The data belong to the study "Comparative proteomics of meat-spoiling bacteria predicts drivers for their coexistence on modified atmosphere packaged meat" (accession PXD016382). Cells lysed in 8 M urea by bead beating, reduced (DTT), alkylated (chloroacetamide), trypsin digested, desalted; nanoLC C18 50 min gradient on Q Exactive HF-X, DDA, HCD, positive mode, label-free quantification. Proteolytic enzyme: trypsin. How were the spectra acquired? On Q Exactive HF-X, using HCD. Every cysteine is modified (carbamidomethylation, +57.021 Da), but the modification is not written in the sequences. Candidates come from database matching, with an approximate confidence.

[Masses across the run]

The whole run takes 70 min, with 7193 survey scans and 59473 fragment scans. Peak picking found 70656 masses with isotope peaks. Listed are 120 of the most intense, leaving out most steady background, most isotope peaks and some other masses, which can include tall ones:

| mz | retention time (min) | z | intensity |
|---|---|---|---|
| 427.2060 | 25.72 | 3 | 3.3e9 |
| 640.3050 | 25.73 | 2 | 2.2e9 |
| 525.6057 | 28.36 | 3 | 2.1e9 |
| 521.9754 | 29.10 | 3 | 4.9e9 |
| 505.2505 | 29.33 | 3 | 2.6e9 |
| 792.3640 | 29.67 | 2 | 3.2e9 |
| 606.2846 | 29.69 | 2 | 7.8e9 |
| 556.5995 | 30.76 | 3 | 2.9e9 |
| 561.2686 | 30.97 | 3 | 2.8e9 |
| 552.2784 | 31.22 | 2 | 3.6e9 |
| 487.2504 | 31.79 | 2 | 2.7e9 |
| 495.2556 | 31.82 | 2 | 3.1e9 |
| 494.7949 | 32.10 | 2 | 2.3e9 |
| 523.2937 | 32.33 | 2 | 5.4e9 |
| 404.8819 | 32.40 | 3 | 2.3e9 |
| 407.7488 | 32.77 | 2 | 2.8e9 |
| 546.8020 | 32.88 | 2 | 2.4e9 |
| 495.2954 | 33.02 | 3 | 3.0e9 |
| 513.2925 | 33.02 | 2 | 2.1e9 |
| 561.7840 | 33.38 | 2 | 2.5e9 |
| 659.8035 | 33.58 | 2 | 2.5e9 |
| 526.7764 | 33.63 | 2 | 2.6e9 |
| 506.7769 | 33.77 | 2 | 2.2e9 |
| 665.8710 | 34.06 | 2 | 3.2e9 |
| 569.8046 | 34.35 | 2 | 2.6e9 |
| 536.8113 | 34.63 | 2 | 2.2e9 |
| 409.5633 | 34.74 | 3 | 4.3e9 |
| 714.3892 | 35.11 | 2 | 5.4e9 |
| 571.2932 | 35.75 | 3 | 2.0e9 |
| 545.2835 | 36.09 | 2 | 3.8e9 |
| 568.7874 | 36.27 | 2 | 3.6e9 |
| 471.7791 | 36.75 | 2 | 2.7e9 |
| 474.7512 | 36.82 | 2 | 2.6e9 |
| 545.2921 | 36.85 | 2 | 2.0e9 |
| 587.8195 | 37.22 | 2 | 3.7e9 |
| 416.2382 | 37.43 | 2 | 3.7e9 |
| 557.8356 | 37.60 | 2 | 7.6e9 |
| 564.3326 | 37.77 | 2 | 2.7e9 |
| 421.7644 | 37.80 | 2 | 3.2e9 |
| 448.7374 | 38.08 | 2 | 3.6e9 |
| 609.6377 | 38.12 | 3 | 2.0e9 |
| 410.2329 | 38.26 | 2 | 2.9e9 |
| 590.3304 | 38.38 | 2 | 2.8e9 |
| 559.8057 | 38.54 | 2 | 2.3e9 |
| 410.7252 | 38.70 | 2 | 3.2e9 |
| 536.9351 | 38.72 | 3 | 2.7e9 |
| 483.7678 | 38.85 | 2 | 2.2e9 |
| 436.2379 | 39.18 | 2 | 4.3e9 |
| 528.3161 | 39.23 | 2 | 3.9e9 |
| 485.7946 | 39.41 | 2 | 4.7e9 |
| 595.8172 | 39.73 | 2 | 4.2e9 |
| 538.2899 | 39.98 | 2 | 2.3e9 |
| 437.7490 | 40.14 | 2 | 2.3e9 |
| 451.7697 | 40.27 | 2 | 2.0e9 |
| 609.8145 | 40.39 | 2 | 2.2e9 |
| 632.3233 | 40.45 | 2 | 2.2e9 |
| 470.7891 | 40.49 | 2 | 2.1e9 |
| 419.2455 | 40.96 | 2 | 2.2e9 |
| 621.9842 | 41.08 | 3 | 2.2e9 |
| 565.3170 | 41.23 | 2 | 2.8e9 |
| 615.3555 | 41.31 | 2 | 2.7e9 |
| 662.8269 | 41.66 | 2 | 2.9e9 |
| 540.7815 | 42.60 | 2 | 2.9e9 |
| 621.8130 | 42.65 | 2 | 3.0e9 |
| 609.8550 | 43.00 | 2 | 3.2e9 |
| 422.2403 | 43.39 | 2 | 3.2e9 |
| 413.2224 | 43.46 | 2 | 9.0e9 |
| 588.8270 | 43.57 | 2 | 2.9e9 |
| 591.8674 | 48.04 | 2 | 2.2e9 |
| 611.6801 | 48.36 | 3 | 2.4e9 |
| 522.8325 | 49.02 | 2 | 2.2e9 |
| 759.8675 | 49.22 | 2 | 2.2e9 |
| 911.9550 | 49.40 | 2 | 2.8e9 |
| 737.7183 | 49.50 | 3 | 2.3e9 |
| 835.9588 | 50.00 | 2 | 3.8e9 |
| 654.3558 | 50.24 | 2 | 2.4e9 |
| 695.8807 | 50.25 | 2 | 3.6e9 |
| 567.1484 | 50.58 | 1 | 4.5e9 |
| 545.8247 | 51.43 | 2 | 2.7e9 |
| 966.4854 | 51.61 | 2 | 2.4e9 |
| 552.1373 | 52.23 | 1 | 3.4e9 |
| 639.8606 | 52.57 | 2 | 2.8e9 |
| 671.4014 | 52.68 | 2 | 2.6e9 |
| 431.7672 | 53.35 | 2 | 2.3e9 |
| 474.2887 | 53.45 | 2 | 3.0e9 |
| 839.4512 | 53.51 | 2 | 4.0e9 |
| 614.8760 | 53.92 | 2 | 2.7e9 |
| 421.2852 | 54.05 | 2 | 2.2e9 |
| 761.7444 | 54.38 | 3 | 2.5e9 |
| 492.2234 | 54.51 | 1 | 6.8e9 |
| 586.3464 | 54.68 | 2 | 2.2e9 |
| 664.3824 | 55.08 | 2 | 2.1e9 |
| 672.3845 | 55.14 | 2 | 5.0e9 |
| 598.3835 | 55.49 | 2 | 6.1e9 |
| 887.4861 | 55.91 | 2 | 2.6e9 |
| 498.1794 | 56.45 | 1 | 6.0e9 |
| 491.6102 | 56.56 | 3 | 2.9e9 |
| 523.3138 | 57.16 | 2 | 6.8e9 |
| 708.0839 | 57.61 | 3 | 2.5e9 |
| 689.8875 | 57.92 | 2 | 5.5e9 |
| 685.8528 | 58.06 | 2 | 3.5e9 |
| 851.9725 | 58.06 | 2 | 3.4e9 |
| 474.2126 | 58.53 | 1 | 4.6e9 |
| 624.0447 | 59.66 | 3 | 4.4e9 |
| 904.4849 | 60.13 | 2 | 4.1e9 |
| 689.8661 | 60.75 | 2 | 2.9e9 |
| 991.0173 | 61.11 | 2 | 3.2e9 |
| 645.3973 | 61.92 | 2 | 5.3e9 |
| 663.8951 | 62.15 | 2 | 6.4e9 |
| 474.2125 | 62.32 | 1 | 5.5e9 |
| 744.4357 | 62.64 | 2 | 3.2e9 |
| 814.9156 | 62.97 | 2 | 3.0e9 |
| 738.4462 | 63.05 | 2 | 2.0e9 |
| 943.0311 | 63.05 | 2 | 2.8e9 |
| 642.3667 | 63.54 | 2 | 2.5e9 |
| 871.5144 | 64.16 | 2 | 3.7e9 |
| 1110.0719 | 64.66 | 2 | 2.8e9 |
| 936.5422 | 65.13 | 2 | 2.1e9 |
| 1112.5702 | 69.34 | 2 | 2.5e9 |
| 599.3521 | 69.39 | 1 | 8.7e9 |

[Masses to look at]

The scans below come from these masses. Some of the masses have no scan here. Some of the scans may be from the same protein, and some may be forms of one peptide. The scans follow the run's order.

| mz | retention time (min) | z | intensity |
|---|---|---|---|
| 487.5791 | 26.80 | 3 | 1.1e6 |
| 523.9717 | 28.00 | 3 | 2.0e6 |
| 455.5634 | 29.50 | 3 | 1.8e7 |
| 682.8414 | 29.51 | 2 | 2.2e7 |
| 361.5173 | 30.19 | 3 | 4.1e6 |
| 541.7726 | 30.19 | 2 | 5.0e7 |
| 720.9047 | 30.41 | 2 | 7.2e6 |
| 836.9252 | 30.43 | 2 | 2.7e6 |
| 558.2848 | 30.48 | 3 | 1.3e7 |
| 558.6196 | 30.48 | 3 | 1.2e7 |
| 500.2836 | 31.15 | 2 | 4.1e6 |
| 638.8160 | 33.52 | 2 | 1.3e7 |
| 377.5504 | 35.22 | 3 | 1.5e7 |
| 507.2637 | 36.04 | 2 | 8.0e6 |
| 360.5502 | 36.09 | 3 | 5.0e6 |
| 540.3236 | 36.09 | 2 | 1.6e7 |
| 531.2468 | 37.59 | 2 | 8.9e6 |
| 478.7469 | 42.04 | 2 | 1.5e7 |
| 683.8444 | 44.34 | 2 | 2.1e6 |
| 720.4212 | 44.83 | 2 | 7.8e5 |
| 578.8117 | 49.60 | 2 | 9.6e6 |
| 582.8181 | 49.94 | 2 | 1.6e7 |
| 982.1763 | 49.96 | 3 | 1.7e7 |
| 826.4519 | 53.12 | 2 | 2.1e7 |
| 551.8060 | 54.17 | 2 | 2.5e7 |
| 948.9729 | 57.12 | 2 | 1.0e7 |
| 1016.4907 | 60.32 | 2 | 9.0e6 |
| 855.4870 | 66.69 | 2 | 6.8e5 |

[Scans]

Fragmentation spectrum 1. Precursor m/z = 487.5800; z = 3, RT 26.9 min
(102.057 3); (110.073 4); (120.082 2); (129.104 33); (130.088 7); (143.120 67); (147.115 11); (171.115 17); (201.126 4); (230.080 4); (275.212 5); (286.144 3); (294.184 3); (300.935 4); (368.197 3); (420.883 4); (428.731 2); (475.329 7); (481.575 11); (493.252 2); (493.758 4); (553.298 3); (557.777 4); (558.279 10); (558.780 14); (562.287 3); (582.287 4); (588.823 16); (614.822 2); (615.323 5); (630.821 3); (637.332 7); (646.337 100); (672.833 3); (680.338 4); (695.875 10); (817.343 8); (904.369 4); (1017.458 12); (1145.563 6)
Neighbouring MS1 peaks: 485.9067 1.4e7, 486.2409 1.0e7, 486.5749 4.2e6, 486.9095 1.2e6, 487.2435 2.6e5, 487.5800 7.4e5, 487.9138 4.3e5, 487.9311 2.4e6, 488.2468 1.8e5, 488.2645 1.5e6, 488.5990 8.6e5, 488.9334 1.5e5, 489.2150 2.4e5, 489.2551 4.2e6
Candidate sequences:
1. EAHSKEVEEQFK: 0.90
Matched peaks: {"147.115": "y1", "294.184": "y2", "680.338": "y5", "562.287": "y9^2", "630.821": "y10^2", "420.883": "y10^3", "129.104": "y1-H2O", "130.088": "y1-NH3", "102.057": "a1", "481.575": "precursor-H2O^3", "110.073": "imm(H)", "120.082": "imm(F)"}

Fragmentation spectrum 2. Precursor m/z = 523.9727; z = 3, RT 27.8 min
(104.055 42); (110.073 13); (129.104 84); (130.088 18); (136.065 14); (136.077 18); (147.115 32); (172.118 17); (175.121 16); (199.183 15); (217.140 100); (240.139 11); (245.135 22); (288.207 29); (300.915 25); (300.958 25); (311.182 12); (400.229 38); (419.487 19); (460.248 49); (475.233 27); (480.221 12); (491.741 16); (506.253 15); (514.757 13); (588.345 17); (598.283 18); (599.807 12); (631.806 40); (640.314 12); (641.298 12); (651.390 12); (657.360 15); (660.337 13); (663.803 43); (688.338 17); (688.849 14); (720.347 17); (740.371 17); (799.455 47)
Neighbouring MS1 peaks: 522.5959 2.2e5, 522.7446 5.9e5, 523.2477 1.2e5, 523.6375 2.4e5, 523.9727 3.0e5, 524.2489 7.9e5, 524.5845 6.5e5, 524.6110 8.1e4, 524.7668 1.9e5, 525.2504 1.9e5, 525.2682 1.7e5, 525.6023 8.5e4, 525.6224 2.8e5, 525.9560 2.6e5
Candidate sequences:
1. KEAIQSIPNKTPSR at M+1: 0.90
Matched peaks: {"175.121": "y1", "460.248": "y4", "588.345": "y5", "799.455": "y7", "400.229": "y7^2", "657.360": "b6", "240.139": "b2-H2O"}

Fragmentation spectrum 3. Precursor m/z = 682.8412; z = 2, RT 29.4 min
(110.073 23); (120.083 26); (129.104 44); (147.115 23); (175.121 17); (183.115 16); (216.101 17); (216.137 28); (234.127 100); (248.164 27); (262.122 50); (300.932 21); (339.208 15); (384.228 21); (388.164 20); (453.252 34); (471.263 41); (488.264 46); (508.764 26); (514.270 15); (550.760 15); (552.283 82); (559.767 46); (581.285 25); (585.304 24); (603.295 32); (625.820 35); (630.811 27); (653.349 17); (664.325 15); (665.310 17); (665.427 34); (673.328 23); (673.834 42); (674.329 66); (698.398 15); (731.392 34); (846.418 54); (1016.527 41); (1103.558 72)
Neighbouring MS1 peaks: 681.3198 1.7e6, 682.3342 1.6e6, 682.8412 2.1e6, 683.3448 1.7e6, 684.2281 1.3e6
Candidate sequences:
1. NFSGIDKDAQNR: 0.99
Matched peaks: {"175.121": "y1", "488.264": "y4", "603.295": "y5", "731.392": "y6", "846.418": "y7", "1016.527": "y9", "508.764": "y9^2", "1103.558": "y10", "552.283": "y10^2", "625.820": "y11^2", "262.122": "b2", "388.164": "b4-H2O", "234.127": "a2", "673.834": "precursor-H2O^2", "674.329": "precursor-NH3^2", "120.083": "imm(F)"}

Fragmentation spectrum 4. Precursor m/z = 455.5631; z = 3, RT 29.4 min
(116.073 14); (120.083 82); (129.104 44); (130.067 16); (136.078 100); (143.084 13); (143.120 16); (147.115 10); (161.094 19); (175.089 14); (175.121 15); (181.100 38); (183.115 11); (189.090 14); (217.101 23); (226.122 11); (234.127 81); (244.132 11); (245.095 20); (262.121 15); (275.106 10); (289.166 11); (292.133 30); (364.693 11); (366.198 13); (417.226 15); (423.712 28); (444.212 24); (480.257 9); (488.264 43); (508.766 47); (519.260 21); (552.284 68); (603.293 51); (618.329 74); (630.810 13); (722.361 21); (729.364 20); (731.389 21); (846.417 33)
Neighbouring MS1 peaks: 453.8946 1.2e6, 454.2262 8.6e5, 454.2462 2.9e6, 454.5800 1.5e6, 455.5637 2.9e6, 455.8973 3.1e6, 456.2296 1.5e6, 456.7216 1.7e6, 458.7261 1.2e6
The same neutral mass as scan 3, at another charge and at about the same time. The peaks in common include scan 3's b2, y1, y4, y5, y6, y7, y9^2 and y10^2.
Candidate sequences:
1. NFSGIDKDAQNR: 0.99
Matched peaks: {"175.121": "y1", "289.166": "y2", "417.226": "y3", "488.264": "y4", "603.293": "y5", "731.389": "y6", "366.198": "y6^2", "846.417": "y7", "423.712": "y7^2", "480.257": "y8^2", "508.766": "y9^2", "552.284": "y10^2", "262.121": "b2", "519.260": "b5", "245.095": "b2-NH3", "234.127": "a2", "244.132": "internal-DK", "292.133": "internal-FSG", "120.083": "imm(F)"}

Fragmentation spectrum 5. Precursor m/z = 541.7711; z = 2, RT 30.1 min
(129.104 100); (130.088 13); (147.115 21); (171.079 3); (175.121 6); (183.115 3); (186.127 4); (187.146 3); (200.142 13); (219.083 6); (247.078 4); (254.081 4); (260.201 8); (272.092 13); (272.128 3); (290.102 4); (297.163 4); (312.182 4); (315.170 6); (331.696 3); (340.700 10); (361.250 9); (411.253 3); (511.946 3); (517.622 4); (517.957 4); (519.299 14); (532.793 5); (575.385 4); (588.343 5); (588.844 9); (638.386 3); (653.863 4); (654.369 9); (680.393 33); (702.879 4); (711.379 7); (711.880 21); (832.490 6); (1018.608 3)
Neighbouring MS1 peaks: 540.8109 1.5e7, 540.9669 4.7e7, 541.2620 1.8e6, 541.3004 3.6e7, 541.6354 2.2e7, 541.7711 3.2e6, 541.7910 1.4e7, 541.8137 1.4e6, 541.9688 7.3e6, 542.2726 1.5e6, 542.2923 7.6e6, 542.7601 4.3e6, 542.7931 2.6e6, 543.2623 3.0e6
Candidate sequences:
1. EDAENLVHR: 0.90
Matched peaks: {"175.121": "y1", "312.182": "y2", "411.253": "y3", "638.386": "y5"}

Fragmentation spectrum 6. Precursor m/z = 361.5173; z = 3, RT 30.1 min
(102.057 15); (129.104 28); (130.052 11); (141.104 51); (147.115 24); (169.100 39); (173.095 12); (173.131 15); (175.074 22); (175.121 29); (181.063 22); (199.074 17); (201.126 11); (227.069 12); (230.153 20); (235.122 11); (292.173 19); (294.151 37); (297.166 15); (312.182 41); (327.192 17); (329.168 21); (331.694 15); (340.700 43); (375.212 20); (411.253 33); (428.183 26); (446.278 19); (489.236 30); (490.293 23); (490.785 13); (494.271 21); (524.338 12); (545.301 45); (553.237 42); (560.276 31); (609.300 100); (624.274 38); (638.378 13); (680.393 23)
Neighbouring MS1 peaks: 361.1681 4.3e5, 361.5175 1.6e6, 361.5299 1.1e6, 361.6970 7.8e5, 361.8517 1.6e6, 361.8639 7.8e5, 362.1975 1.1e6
Same neutral mass as scan 5, at another charge and at about the same time. Shared peaks include that scan's y1, y2, y3 and y5.
Candidate sequences:
1. EDAENLVHR: 0.99
Matched peaks: {"175.121": "y1", "312.182": "y2", "411.253": "y3", "524.338": "y4", "638.378": "y5", "375.212": "y6-H2O^2", "227.069": "b2-H2O", "102.057": "a1"}

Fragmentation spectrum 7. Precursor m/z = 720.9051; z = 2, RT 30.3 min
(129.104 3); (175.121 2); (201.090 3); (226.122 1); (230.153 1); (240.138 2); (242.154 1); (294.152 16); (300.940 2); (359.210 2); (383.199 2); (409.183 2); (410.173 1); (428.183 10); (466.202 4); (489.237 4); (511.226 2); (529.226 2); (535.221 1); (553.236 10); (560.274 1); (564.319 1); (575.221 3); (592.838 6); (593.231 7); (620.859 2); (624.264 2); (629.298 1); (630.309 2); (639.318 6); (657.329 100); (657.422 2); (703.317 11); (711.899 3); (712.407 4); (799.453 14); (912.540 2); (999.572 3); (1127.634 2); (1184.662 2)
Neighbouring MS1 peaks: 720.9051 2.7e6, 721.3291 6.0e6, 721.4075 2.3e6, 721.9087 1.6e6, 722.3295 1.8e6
Candidate sequences:
1. EAIQSIPNKTPSR: 0.90
Matched peaks: {"175.121": "y1", "359.210": "y3", "799.453": "y7", "912.540": "y8", "999.572": "y9", "1127.634": "y10", "564.319": "y10^2", "620.859": "y11^2", "201.090": "b2", "711.899": "precursor-H2O^2", "712.407": "precursor-H2O^2 13C"}

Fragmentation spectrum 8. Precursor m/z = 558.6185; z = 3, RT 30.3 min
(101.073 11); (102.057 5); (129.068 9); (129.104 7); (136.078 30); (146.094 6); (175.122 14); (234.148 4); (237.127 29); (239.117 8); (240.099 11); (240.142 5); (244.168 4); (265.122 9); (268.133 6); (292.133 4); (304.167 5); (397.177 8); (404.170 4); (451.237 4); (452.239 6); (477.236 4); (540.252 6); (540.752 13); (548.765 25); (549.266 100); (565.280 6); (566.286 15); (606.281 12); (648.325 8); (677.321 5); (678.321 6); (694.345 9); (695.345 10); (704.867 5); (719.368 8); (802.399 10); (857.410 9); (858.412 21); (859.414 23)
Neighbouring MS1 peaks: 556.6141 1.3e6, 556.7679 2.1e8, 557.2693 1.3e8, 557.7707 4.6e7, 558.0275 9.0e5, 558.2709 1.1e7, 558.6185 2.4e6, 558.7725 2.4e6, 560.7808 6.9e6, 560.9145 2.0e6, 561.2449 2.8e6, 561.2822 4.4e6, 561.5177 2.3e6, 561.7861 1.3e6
Candidate sequences:
1. TYIGTTDTNYKGNPK at M+1: 0.30
Matched peaks: {"244.168": "y2", "648.325": "y12^2", "704.867": "y13^2", "265.122": "b2", "452.239": "y8-H2O^2", "237.127": "a2", "136.078": "imm(Y)"}

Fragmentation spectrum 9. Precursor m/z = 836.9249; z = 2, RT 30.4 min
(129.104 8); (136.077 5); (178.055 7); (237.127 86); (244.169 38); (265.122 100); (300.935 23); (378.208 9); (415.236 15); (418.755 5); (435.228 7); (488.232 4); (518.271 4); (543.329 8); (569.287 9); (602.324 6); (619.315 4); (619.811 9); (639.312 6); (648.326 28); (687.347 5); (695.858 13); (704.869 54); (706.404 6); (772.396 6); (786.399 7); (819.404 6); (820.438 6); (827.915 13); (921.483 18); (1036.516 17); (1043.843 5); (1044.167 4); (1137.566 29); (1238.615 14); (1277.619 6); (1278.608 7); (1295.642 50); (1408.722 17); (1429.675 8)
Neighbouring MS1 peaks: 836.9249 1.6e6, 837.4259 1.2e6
Candidate sequences:
1. TYIGTTDTNYKGNPK: 0.99
Matched peaks: {"244.169": "y2", "415.236": "y4", "543.329": "y5", "706.404": "y6", "820.438": "y7", "921.483": "y8", "1036.516": "y9", "1137.566": "y10", "569.287": "y10^2", "1238.615": "y11", "619.811": "y11^2", "1295.642": "y12", "648.326": "y12^2", "1408.722": "y13", "704.869": "y13^2", "786.399": "y14^2", "265.122": "b2", "378.208": "b3", "435.228": "b4", "1429.675": "b13", "129.104": "y1-H2O", "1277.619": "y12-H2O", "1278.608": "y12-NH3", "639.312": "y12-H2O^2", "695.858": "y13-H2O^2", "518.271": "b5-H2O", "619.315": "b6-H2O", "237.127": "a2", "827.915": "precursor-H2O^2", "136.077": "imm(Y)"}

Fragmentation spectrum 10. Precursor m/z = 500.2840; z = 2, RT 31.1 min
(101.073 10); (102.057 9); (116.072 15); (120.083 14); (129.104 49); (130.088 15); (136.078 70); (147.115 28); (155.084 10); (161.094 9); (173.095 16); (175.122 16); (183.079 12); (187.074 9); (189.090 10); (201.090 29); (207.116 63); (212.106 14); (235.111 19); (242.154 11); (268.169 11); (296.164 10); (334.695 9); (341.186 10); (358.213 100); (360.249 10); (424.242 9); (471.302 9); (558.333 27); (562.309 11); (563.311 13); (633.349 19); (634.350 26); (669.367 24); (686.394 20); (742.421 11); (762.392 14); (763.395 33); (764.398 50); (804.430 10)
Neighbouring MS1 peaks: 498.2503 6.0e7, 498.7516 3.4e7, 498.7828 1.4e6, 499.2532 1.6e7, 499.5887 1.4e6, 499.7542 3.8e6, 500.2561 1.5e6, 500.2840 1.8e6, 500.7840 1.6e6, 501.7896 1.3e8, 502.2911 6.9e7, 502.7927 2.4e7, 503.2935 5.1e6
Relative to scan 7, the neutral mass is about 441.24 Da lighter. The peaks in common include that scan's b2. Moved by the same mass: scan 7's y7 to 358.213 (y3 here), y8 to 471.302 (y4 here), y9 to 558.333 (y5 here), y10 to 686.394 (y6 here).
Candidate sequences:
1. EAIQSIPNK: 0.99
Matched peaks: {"147.115": "y1", "358.213": "y3", "471.302": "y4", "558.333": "y5", "686.394": "y6", "201.090": "b2", "129.104": "y1-H2O", "130.088": "y1-NH3", "341.186": "y3-NH3", "669.367": "y6-NH3", "334.695": "y6-H2O^2", "183.079": "b2-H2O", "296.164": "b3-H2O", "102.057": "a1", "173.095": "a2", "101.073": "imm(Q)"}

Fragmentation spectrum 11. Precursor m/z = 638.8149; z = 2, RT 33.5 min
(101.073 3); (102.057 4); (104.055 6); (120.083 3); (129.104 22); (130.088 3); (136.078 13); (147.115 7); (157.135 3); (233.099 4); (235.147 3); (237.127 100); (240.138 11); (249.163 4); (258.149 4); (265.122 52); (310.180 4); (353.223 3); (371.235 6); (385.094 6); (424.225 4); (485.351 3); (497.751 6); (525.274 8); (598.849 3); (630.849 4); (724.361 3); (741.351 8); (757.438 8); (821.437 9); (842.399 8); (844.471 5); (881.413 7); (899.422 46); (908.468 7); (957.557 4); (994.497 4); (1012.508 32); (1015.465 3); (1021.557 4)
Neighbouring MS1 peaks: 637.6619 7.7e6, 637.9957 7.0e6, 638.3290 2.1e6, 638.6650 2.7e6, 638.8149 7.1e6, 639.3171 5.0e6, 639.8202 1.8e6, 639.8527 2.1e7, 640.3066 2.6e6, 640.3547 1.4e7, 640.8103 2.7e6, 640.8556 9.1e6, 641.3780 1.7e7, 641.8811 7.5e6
Against scan 9, the neutral mass is about 396.22 Da lighter. Recurring here: scan 9's b2. Shifted by that mass: that scan's y5 to 147.115 (y1 here), y6 to 310.180 (y2 here), y7 to 424.225 (y3 here), y8 to 525.274 (y4 here), y10 to 741.351 (y6 here).
Candidate sequences:
1. TYIGTTDTNYK: 0.99
Matched peaks: {"147.115": "y1", "310.180": "y2", "424.225": "y3", "525.274": "y4", "741.351": "y6", "842.399": "y7", "899.422": "y8", "1012.508": "y9", "265.122": "b2", "129.104": "y1-H2O", "130.088": "y1-NH3", "881.413": "y8-H2O", "994.497": "y9-H2O", "497.751": "y9-H2O^2", "237.127": "a2", "136.078": "imm(Y)"}

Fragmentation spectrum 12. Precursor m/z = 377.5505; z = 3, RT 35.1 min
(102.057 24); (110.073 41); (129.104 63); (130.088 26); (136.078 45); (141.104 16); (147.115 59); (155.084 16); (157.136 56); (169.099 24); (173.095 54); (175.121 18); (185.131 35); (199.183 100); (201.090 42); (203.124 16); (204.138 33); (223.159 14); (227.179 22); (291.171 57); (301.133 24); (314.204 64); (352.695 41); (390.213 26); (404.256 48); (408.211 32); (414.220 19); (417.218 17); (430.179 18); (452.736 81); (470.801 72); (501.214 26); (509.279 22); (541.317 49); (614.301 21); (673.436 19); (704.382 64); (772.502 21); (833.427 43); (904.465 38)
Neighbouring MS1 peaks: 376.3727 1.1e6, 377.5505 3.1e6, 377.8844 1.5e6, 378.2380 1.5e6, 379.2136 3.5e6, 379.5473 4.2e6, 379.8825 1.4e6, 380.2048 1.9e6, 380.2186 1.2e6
Candidate sequences:
1. ILAEYHISGK: 0.99
Matched peaks: {"147.115": "y1", "204.138": "y2", "291.171": "y3", "404.256": "y4", "541.317": "y5", "704.382": "y6", "352.695": "y6^2", "833.427": "y7", "417.218": "y7^2", "904.465": "y8", "452.736": "y8^2", "509.279": "y9^2", "227.179": "b2", "129.104": "y1-H2O", "130.088": "y1-NH3", "408.211": "y7-H2O^2", "199.183": "a2", "157.136": "internal-LA-CO", "173.095": "internal-AE-CO", "185.131": "internal-LA", "201.090": "internal-AE", "301.133": "internal-YH", "414.220": "internal-YHI", "430.179": "internal-EYH", "501.214": "internal-AEYH", "102.057": "imm(E)", "110.073": "imm(H)", "136.078": "imm(Y)"}

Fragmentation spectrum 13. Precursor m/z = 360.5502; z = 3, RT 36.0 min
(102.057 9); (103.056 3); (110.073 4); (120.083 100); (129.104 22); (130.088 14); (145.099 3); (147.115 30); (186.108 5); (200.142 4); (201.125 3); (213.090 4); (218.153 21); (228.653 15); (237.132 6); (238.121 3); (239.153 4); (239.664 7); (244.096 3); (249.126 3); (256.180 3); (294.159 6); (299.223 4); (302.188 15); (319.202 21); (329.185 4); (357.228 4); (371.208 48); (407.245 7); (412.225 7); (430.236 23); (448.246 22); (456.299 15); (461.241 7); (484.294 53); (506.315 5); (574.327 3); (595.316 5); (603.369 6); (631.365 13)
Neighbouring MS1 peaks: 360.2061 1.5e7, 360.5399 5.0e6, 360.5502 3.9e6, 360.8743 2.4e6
Candidate sequences:
1. GVHLVIDQAK: 0.99
Matched peaks: {"147.115": "y1", "218.153": "y2", "461.241": "y4", "574.327": "y5", "294.159": "b3", "407.245": "b4", "506.315": "b5", "130.088": "y1-NH3", "200.142": "y2-H2O", "201.125": "y2-NH3", "329.185": "y3-NH3", "129.104": "a2", "110.073": "imm(H)"}
Likely interfering peptide: VRDLFETAK (3+, m/z 360.21): b2 256.180, y3 319.202, b3 371.208, y4 448.246, b4 484.294, y5 595.316, b5 631.365

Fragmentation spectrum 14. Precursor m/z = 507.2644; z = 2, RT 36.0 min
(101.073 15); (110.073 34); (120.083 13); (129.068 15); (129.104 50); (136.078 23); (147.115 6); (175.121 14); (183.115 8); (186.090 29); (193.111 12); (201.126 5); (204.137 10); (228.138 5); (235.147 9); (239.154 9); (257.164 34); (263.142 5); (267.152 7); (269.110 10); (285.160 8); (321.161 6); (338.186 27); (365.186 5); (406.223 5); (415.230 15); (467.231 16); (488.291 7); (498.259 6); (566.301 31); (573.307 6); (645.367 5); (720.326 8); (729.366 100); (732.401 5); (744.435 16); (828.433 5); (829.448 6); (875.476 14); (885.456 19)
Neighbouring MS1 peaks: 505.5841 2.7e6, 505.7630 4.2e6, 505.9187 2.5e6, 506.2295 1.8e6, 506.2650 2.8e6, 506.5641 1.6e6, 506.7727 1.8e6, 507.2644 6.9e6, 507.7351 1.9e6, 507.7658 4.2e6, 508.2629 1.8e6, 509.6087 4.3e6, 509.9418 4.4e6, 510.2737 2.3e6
Candidate sequences:
1. GAGVYVEYR: 0.99
Matched peaks: {"175.121": "y1", "338.186": "y2", "467.231": "y3", "566.301": "y4", "729.366": "y5", "365.186": "y5^2", "828.433": "y6", "885.456": "y7", "129.068": "b2", "186.090": "b3", "285.160": "b4", "321.161": "y2-NH3", "267.152": "b4-H2O", "101.073": "a2", "257.164": "a4", "498.259": "precursor-H2O^2", "228.138": "internal-AGV", "235.147": "internal-VY-CO", "263.142": "internal-VY", "136.078": "imm(Y)"}

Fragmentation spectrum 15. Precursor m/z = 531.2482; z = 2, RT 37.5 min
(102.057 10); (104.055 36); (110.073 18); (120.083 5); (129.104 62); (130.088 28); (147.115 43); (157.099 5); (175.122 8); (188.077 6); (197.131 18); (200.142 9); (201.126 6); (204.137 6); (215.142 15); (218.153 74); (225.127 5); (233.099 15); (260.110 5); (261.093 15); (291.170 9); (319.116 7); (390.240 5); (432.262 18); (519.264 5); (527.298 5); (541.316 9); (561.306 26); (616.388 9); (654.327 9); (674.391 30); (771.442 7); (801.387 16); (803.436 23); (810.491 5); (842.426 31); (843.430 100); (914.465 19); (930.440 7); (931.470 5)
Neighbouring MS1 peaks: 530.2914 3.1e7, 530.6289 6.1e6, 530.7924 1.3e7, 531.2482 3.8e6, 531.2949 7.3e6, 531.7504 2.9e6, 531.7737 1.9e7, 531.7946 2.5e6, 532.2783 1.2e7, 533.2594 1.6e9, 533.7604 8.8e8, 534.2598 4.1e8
Candidate sequences:
1. MEFSYQTR: 0.98
Matched peaks: {"175.122": "y1", "654.327": "y5", "930.440": "y7", "261.093": "b2", "233.099": "a2", "102.057": "imm(E)", "104.055": "imm(M)", "120.083": "imm(F)"}
Likely interfering peptide: AGMELEGTVR (2+, m/z 531.77): b3 260.110, y4 432.262, y5 561.306, y6 674.391, y7 803.436

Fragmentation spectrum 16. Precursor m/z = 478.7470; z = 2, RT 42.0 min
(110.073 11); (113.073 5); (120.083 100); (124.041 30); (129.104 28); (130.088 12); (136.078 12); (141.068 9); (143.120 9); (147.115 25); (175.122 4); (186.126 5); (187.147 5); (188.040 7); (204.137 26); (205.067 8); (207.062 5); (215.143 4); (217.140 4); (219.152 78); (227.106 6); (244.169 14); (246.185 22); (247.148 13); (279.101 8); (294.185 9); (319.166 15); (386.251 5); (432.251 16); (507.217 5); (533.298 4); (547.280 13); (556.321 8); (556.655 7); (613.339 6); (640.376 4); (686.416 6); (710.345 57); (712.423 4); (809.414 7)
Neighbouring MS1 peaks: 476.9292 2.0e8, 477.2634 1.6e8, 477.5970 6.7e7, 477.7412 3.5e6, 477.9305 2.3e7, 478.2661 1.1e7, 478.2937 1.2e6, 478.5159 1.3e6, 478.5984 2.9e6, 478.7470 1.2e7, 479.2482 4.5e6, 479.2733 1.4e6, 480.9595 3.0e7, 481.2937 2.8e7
Candidate sequences:
1. FVYDLDGK: 0.99
Matched peaks: {"147.115": "y1", "204.137": "y2", "319.166": "y3", "432.251": "y4", "547.280": "y5", "710.345": "y6", "809.414": "y7", "247.148": "b2", "129.104": "y1-H2O", "130.088": "y1-NH3", "186.126": "y2-H2O", "219.152": "a2", "279.101": "internal-YD", "507.217": "internal-YDLD", "120.083": "imm(F)", "136.078": "imm(Y)"}

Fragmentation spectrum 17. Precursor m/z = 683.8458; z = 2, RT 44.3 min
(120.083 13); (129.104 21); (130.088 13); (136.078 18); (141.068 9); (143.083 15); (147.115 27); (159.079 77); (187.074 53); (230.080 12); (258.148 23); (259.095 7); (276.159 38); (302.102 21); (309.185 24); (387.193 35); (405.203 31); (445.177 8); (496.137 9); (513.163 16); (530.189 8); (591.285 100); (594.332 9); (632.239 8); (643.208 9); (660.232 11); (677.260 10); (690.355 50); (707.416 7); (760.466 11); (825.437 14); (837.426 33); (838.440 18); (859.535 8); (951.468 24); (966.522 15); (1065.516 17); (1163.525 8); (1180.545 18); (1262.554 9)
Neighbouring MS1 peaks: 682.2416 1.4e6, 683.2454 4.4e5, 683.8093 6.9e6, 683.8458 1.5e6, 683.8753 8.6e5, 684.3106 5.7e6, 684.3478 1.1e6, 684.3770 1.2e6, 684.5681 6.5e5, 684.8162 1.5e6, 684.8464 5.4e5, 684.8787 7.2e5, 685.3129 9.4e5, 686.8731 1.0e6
Candidate sequences:
1. AAEEGAMIANYVK: 0.90
Matched peaks: {"147.115": "y1", "594.332": "y5", "707.416": "y6", "966.522": "y9", "143.083": "b2", "129.104": "y1-H2O", "130.088": "y1-NH3", "136.078": "imm(Y)"}
Likely interfering peptide: DADNNFVWEEK (2+, m/z 683.81): b2 187.074, y2 276.159, b3 302.102, y3 405.203, b5 530.189, y4 591.285, b6 677.260, y5 690.355, y6 837.426, y7 951.468, y8 1065.516, y9 1180.545

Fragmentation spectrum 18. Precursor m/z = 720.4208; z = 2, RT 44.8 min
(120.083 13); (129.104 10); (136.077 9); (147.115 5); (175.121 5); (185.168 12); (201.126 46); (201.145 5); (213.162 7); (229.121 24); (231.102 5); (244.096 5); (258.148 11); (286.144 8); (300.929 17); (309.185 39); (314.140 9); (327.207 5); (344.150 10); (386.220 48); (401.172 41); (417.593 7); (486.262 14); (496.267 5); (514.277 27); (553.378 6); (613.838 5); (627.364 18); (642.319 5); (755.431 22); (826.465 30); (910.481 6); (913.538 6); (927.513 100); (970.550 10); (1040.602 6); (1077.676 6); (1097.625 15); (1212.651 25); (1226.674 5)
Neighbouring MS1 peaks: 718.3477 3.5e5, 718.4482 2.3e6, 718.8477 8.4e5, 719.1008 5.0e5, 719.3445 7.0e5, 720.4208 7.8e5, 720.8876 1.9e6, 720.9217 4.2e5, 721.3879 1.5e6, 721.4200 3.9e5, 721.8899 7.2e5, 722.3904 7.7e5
Candidate sequences:
1. IVNAAGPWVDKLR at M+1: 0.60
Matched peaks: {"175.121": "y1", "913.538": "y7", "970.550": "y8", "1226.674": "y11", "613.838": "y11^2", "213.162": "b2", "327.207": "b3", "185.168": "a2"}

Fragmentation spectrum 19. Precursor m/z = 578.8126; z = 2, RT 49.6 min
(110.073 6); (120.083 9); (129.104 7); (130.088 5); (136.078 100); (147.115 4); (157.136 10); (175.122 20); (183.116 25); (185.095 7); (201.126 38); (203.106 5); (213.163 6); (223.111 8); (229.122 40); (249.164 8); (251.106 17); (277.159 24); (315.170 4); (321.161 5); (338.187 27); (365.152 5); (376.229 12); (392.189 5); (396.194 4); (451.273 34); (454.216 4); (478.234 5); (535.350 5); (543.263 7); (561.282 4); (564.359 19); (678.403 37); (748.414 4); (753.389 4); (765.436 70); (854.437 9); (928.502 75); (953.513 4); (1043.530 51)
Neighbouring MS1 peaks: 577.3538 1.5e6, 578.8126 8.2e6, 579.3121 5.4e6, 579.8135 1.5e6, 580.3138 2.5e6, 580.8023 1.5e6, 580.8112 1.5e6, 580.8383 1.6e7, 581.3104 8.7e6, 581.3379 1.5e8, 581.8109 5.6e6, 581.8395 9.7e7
Candidate sequences:
1. LDYSNLIYR: 0.99
Matched peaks: {"175.122": "y1", "338.187": "y2", "451.273": "y3", "564.359": "y4", "678.403": "y5", "765.436": "y6", "928.502": "y7", "1043.530": "y8", "229.122": "b2", "392.189": "b3", "321.161": "y2-NH3", "748.414": "y6-NH3", "201.126": "a2", "223.111": "internal-YS-CO", "249.164": "internal-IY-CO", "251.106": "internal-YS", "277.159": "internal-IY", "315.170": "internal-SNL", "365.152": "internal-YSN", "478.234": "internal-YSNL", "136.078": "imm(Y)"}

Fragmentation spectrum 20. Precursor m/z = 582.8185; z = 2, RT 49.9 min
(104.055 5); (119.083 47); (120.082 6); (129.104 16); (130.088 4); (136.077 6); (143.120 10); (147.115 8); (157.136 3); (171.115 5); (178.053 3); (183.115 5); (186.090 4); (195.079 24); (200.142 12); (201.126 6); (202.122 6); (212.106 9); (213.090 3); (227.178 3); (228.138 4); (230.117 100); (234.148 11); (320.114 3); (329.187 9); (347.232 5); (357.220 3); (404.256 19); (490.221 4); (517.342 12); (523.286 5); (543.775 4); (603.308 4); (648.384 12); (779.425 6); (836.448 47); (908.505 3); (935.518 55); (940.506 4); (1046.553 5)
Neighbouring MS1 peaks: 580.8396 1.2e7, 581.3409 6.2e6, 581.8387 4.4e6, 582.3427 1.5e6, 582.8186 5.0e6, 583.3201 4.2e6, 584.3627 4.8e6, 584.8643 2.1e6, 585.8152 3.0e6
Candidate sequences:
1. TQVGMMLGLSK: 0.99
Matched peaks: {"147.115": "y1", "234.148": "y2", "347.232": "y3", "404.256": "y4", "517.342": "y5", "648.384": "y6", "779.425": "y7", "836.448": "y8", "935.518": "y9", "230.117": "b2", "329.187": "b3", "129.104": "y1-H2O", "130.088": "y1-NH3", "1046.553": "y10-NH3", "523.286": "y10-H2O^2", "212.106": "b2-H2O", "213.090": "b2-NH3", "202.122": "a2", "143.120": "internal-LG-CO", "171.115": "internal-LG", "183.115": "internal-LS-H2O", "200.142": "internal-QV-CO", "201.126": "internal-LS", "228.138": "internal-QV", "320.114": "internal-GMM", "104.055": "imm(M)"}

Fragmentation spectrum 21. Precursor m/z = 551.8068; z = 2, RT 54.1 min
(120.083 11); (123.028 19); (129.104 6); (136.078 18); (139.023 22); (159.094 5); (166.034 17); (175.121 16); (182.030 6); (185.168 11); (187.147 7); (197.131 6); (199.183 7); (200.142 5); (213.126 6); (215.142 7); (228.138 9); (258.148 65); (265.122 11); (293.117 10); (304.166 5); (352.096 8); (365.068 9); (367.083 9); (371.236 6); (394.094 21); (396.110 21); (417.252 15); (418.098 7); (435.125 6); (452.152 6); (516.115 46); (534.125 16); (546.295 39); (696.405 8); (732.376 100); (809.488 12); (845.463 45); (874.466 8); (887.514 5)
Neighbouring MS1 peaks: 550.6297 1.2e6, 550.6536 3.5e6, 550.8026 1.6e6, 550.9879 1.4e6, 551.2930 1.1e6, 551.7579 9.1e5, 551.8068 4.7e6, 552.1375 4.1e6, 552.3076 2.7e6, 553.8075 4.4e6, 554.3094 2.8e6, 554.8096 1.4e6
Candidate sequences:
1. SGLLWEIER: 0.99
Matched peaks: {"175.121": "y1", "304.166": "y2", "417.252": "y3", "546.295": "y4", "732.376": "y5", "845.463": "y6", "258.148": "b3", "371.236": "b4", "159.094": "imm(W)"}

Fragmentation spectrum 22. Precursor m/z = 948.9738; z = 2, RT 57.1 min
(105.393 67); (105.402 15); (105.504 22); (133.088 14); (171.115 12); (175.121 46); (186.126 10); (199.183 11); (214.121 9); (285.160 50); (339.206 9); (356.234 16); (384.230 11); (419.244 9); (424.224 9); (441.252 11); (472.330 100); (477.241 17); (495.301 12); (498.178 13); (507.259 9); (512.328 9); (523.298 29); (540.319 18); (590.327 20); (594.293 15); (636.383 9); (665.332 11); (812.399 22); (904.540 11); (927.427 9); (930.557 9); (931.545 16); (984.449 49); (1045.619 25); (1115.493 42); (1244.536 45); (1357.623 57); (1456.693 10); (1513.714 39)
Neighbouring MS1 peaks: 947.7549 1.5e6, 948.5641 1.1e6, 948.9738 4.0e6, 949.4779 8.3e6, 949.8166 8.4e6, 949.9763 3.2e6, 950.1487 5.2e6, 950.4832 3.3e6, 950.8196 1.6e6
Candidate sequences:
1. GLNVGVLEMGDFASGTSSR: 0.99
Matched peaks: {"175.121": "y1", "507.259": "y5", "594.293": "y6", "665.332": "y7", "812.399": "y8", "927.427": "y9", "984.449": "y10", "1115.493": "y11", "1244.536": "y12", "1357.623": "y13", "1456.693": "y14", "1513.714": "y15", "171.115": "b2", "285.160": "b3", "384.230": "b4", "441.252": "b5", "540.319": "b6", "424.224": "b5-NH3", "523.298": "b6-NH3", "636.383": "b7-NH3", "356.234": "a4", "512.328": "a6", "186.126": "internal-NV-CO", "214.121": "internal-NV"}

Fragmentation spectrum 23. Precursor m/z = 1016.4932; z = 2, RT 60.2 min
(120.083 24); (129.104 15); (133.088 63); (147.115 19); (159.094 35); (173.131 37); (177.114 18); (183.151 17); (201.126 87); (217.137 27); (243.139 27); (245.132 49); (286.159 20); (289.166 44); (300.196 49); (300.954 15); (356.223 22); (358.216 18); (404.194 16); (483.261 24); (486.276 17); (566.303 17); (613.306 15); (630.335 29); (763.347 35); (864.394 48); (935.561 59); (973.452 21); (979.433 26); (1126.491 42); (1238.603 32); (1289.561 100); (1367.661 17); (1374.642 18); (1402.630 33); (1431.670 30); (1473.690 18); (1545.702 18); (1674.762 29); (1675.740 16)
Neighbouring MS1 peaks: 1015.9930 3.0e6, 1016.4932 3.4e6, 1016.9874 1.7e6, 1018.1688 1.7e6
Candidate sequences:
1. FPISNAIYFDTPFDDNR: 0.99
Matched peaks: {"289.166": "y2", "404.194": "y3", "763.347": "y6", "864.394": "y7", "979.433": "y8", "1126.491": "y9", "1289.561": "y10", "1402.630": "y11", "1473.690": "y12", "1674.762": "y14", "245.132": "b2", "358.216": "b3", "630.335": "b6", "613.306": "b6-NH3", "217.137": "a2", "483.261": "internal-PISNA", "120.083": "imm(F)"}
Likely interfering peptide: TVVWNGPM(+15.99)GVFEMSNFAK (2+, m/z 1015.49): y1 147.115, b2 201.126, b3 300.196, b4 486.276, y5 566.303, y8 973.452

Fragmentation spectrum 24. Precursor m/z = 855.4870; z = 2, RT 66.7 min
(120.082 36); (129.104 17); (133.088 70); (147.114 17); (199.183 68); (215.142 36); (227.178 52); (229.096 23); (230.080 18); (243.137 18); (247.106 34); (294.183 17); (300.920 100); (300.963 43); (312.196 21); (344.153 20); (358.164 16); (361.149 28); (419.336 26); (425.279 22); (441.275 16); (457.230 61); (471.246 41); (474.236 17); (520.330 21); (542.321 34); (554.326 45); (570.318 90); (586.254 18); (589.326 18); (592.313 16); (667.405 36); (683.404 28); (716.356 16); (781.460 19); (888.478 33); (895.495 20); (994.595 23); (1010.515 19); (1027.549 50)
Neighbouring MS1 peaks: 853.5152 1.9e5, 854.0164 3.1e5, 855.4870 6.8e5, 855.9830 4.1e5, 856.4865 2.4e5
Candidate sequences:
1. IIEDVLPTLIELNNN: 0.90
Matched peaks: {"247.106": "y2", "361.149": "y3", "474.236": "y4", "716.356": "y6", "1027.549": "y9", "227.178": "b2", "471.246": "b4", "570.318": "b5", "683.404": "b6", "994.595": "b9", "229.096": "y2-H2O", "230.080": "y2-NH3", "586.254": "y5-NH3", "1010.515": "y9-NH3", "199.183": "a2", "542.321": "a5", "294.183": "internal-LPT-H2O", "312.196": "internal-LPT", "358.164": "internal-IED", "425.279": "internal-LPTL", "457.230": "internal-IEDV", "554.326": "internal-PTLIE", "667.405": "internal-PTLIEL"}

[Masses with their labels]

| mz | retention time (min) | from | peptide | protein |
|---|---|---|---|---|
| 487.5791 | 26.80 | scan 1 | EAHSKEVEEQFK | Alpha-glycerophosphate oxidase (A0A7Z8D185) |
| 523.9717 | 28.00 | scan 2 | KEAIQSIPNKTPSR at M+1 | Cytosine-specific methyltransferase (A0AAW8RAS8) |
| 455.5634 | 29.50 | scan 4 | NFSGIDKDAQNR | Cytosine-specific methyltransferase (A0AAW8RAS8) |
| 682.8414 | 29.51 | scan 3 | NFSGIDKDAQNR | Cytosine-specific methyltransferase (A0AAW8RAS8) |
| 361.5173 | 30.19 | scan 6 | EDAENLVHR | Alpha-glycerophosphate oxidase (A0A7Z8D185) |
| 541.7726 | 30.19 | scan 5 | EDAENLVHR | Alpha-glycerophosphate oxidase (A0A7Z8D185) |
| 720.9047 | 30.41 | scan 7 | EAIQSIPNKTPSR | Cytosine-specific methyltransferase (A0AAW8RAS8) |
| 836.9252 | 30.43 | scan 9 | TYIGTTDTNYKGNPK | Alpha-glycerophosphate oxidase (A0A7Z8D185) |
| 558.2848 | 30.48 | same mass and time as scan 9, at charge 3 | TYIGTTDTNYKGNPK | Alpha-glycerophosphate oxidase (A0A7Z8D185) |
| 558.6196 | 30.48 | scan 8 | TYIGTTDTNYKGNPK at M+1 (only a guess) | Alpha-glycerophosphate oxidase (A0A7Z8D185), if the peptide is right |
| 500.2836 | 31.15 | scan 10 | EAIQSIPNK | Cytosine-specific methyltransferase (A0AAW8RAS8) |
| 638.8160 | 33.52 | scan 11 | TYIGTTDTNYK | Alpha-glycerophosphate oxidase (A0A7Z8D185) |
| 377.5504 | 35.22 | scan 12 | ILAEYHISGK | Cytosine-specific methyltransferase (A0AAW8RAS8) |
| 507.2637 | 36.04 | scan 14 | GAGVYVEYR | Alpha-glycerophosphate oxidase (A0A7Z8D185) |
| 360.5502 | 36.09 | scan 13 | GVHLVIDQAK | Alpha-glycerophosphate oxidase (A0A7Z8D185) |
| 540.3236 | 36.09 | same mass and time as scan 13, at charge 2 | GVHLVIDQAK | Alpha-glycerophosphate oxidase (A0A7Z8D185) |
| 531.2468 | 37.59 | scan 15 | MEFSYQTR | Alpha-glycerophosphate oxidase (A0A7Z8D185) |
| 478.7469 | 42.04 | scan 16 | FVYDLDGK | Alpha-glycerophosphate oxidase (A0A7Z8D185) |
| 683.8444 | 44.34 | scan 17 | AAEEGAMIANYVK | Alpha-glycerophosphate oxidase (A0A7Z8D185) |
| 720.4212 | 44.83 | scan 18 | IVNAAGPWVDKLR at M+1 (uncertain) | Alpha-glycerophosphate oxidase (A0A7Z8D185), if the peptide is right |
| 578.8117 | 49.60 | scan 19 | LDYSNLIYR | Cytosine-specific methyltransferase (A0AAW8RAS8) |
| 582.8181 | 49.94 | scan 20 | TQVGMMLGLSK | Alpha-glycerophosphate oxidase (A0A7Z8D185) |
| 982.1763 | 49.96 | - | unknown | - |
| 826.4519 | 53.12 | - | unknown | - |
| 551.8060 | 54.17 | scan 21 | SGLLWEIER | Cytosine-specific methyltransferase (A0AAW8RAS8) |
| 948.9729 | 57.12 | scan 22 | GLNVGVLEMGDFASGTSSR | Alpha-glycerophosphate oxidase (A0A7Z8D185) |
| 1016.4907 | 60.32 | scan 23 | FPISNAIYFDTPFDDNR | Alpha-glycerophosphate oxidase (A0A7Z8D185) |
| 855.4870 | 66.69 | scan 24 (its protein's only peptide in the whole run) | IIEDVLPTLIELNNN | PTS maltose transporter subunit IIBC (A0A2R8A3U3) (rests on one peptide) |

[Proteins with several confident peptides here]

- Scans 1, 5, 6, 9, 11, 13, 14, 15, 16, 17, 20, 22 and 23: 12 peptides of Alpha-glycerophosphate oxidase (CKN69_02140, A0A7Z8D185). These scans cover residues 2-9, 43-61, 160-168, 182-194, 198-205, 255-281, 292-306, 433-452 and 533-544 of its 551 residues. Scans 8 and 18 may belong here too.
- Scans 2, 3, 4, 7, 10, 12, 19 and 21: 7 peptides of Cytosine-specific methyltransferase (MX635_10185, A0AAW8RAS8). These scans cover residues 146-176 and 274-296 of its 425 residues.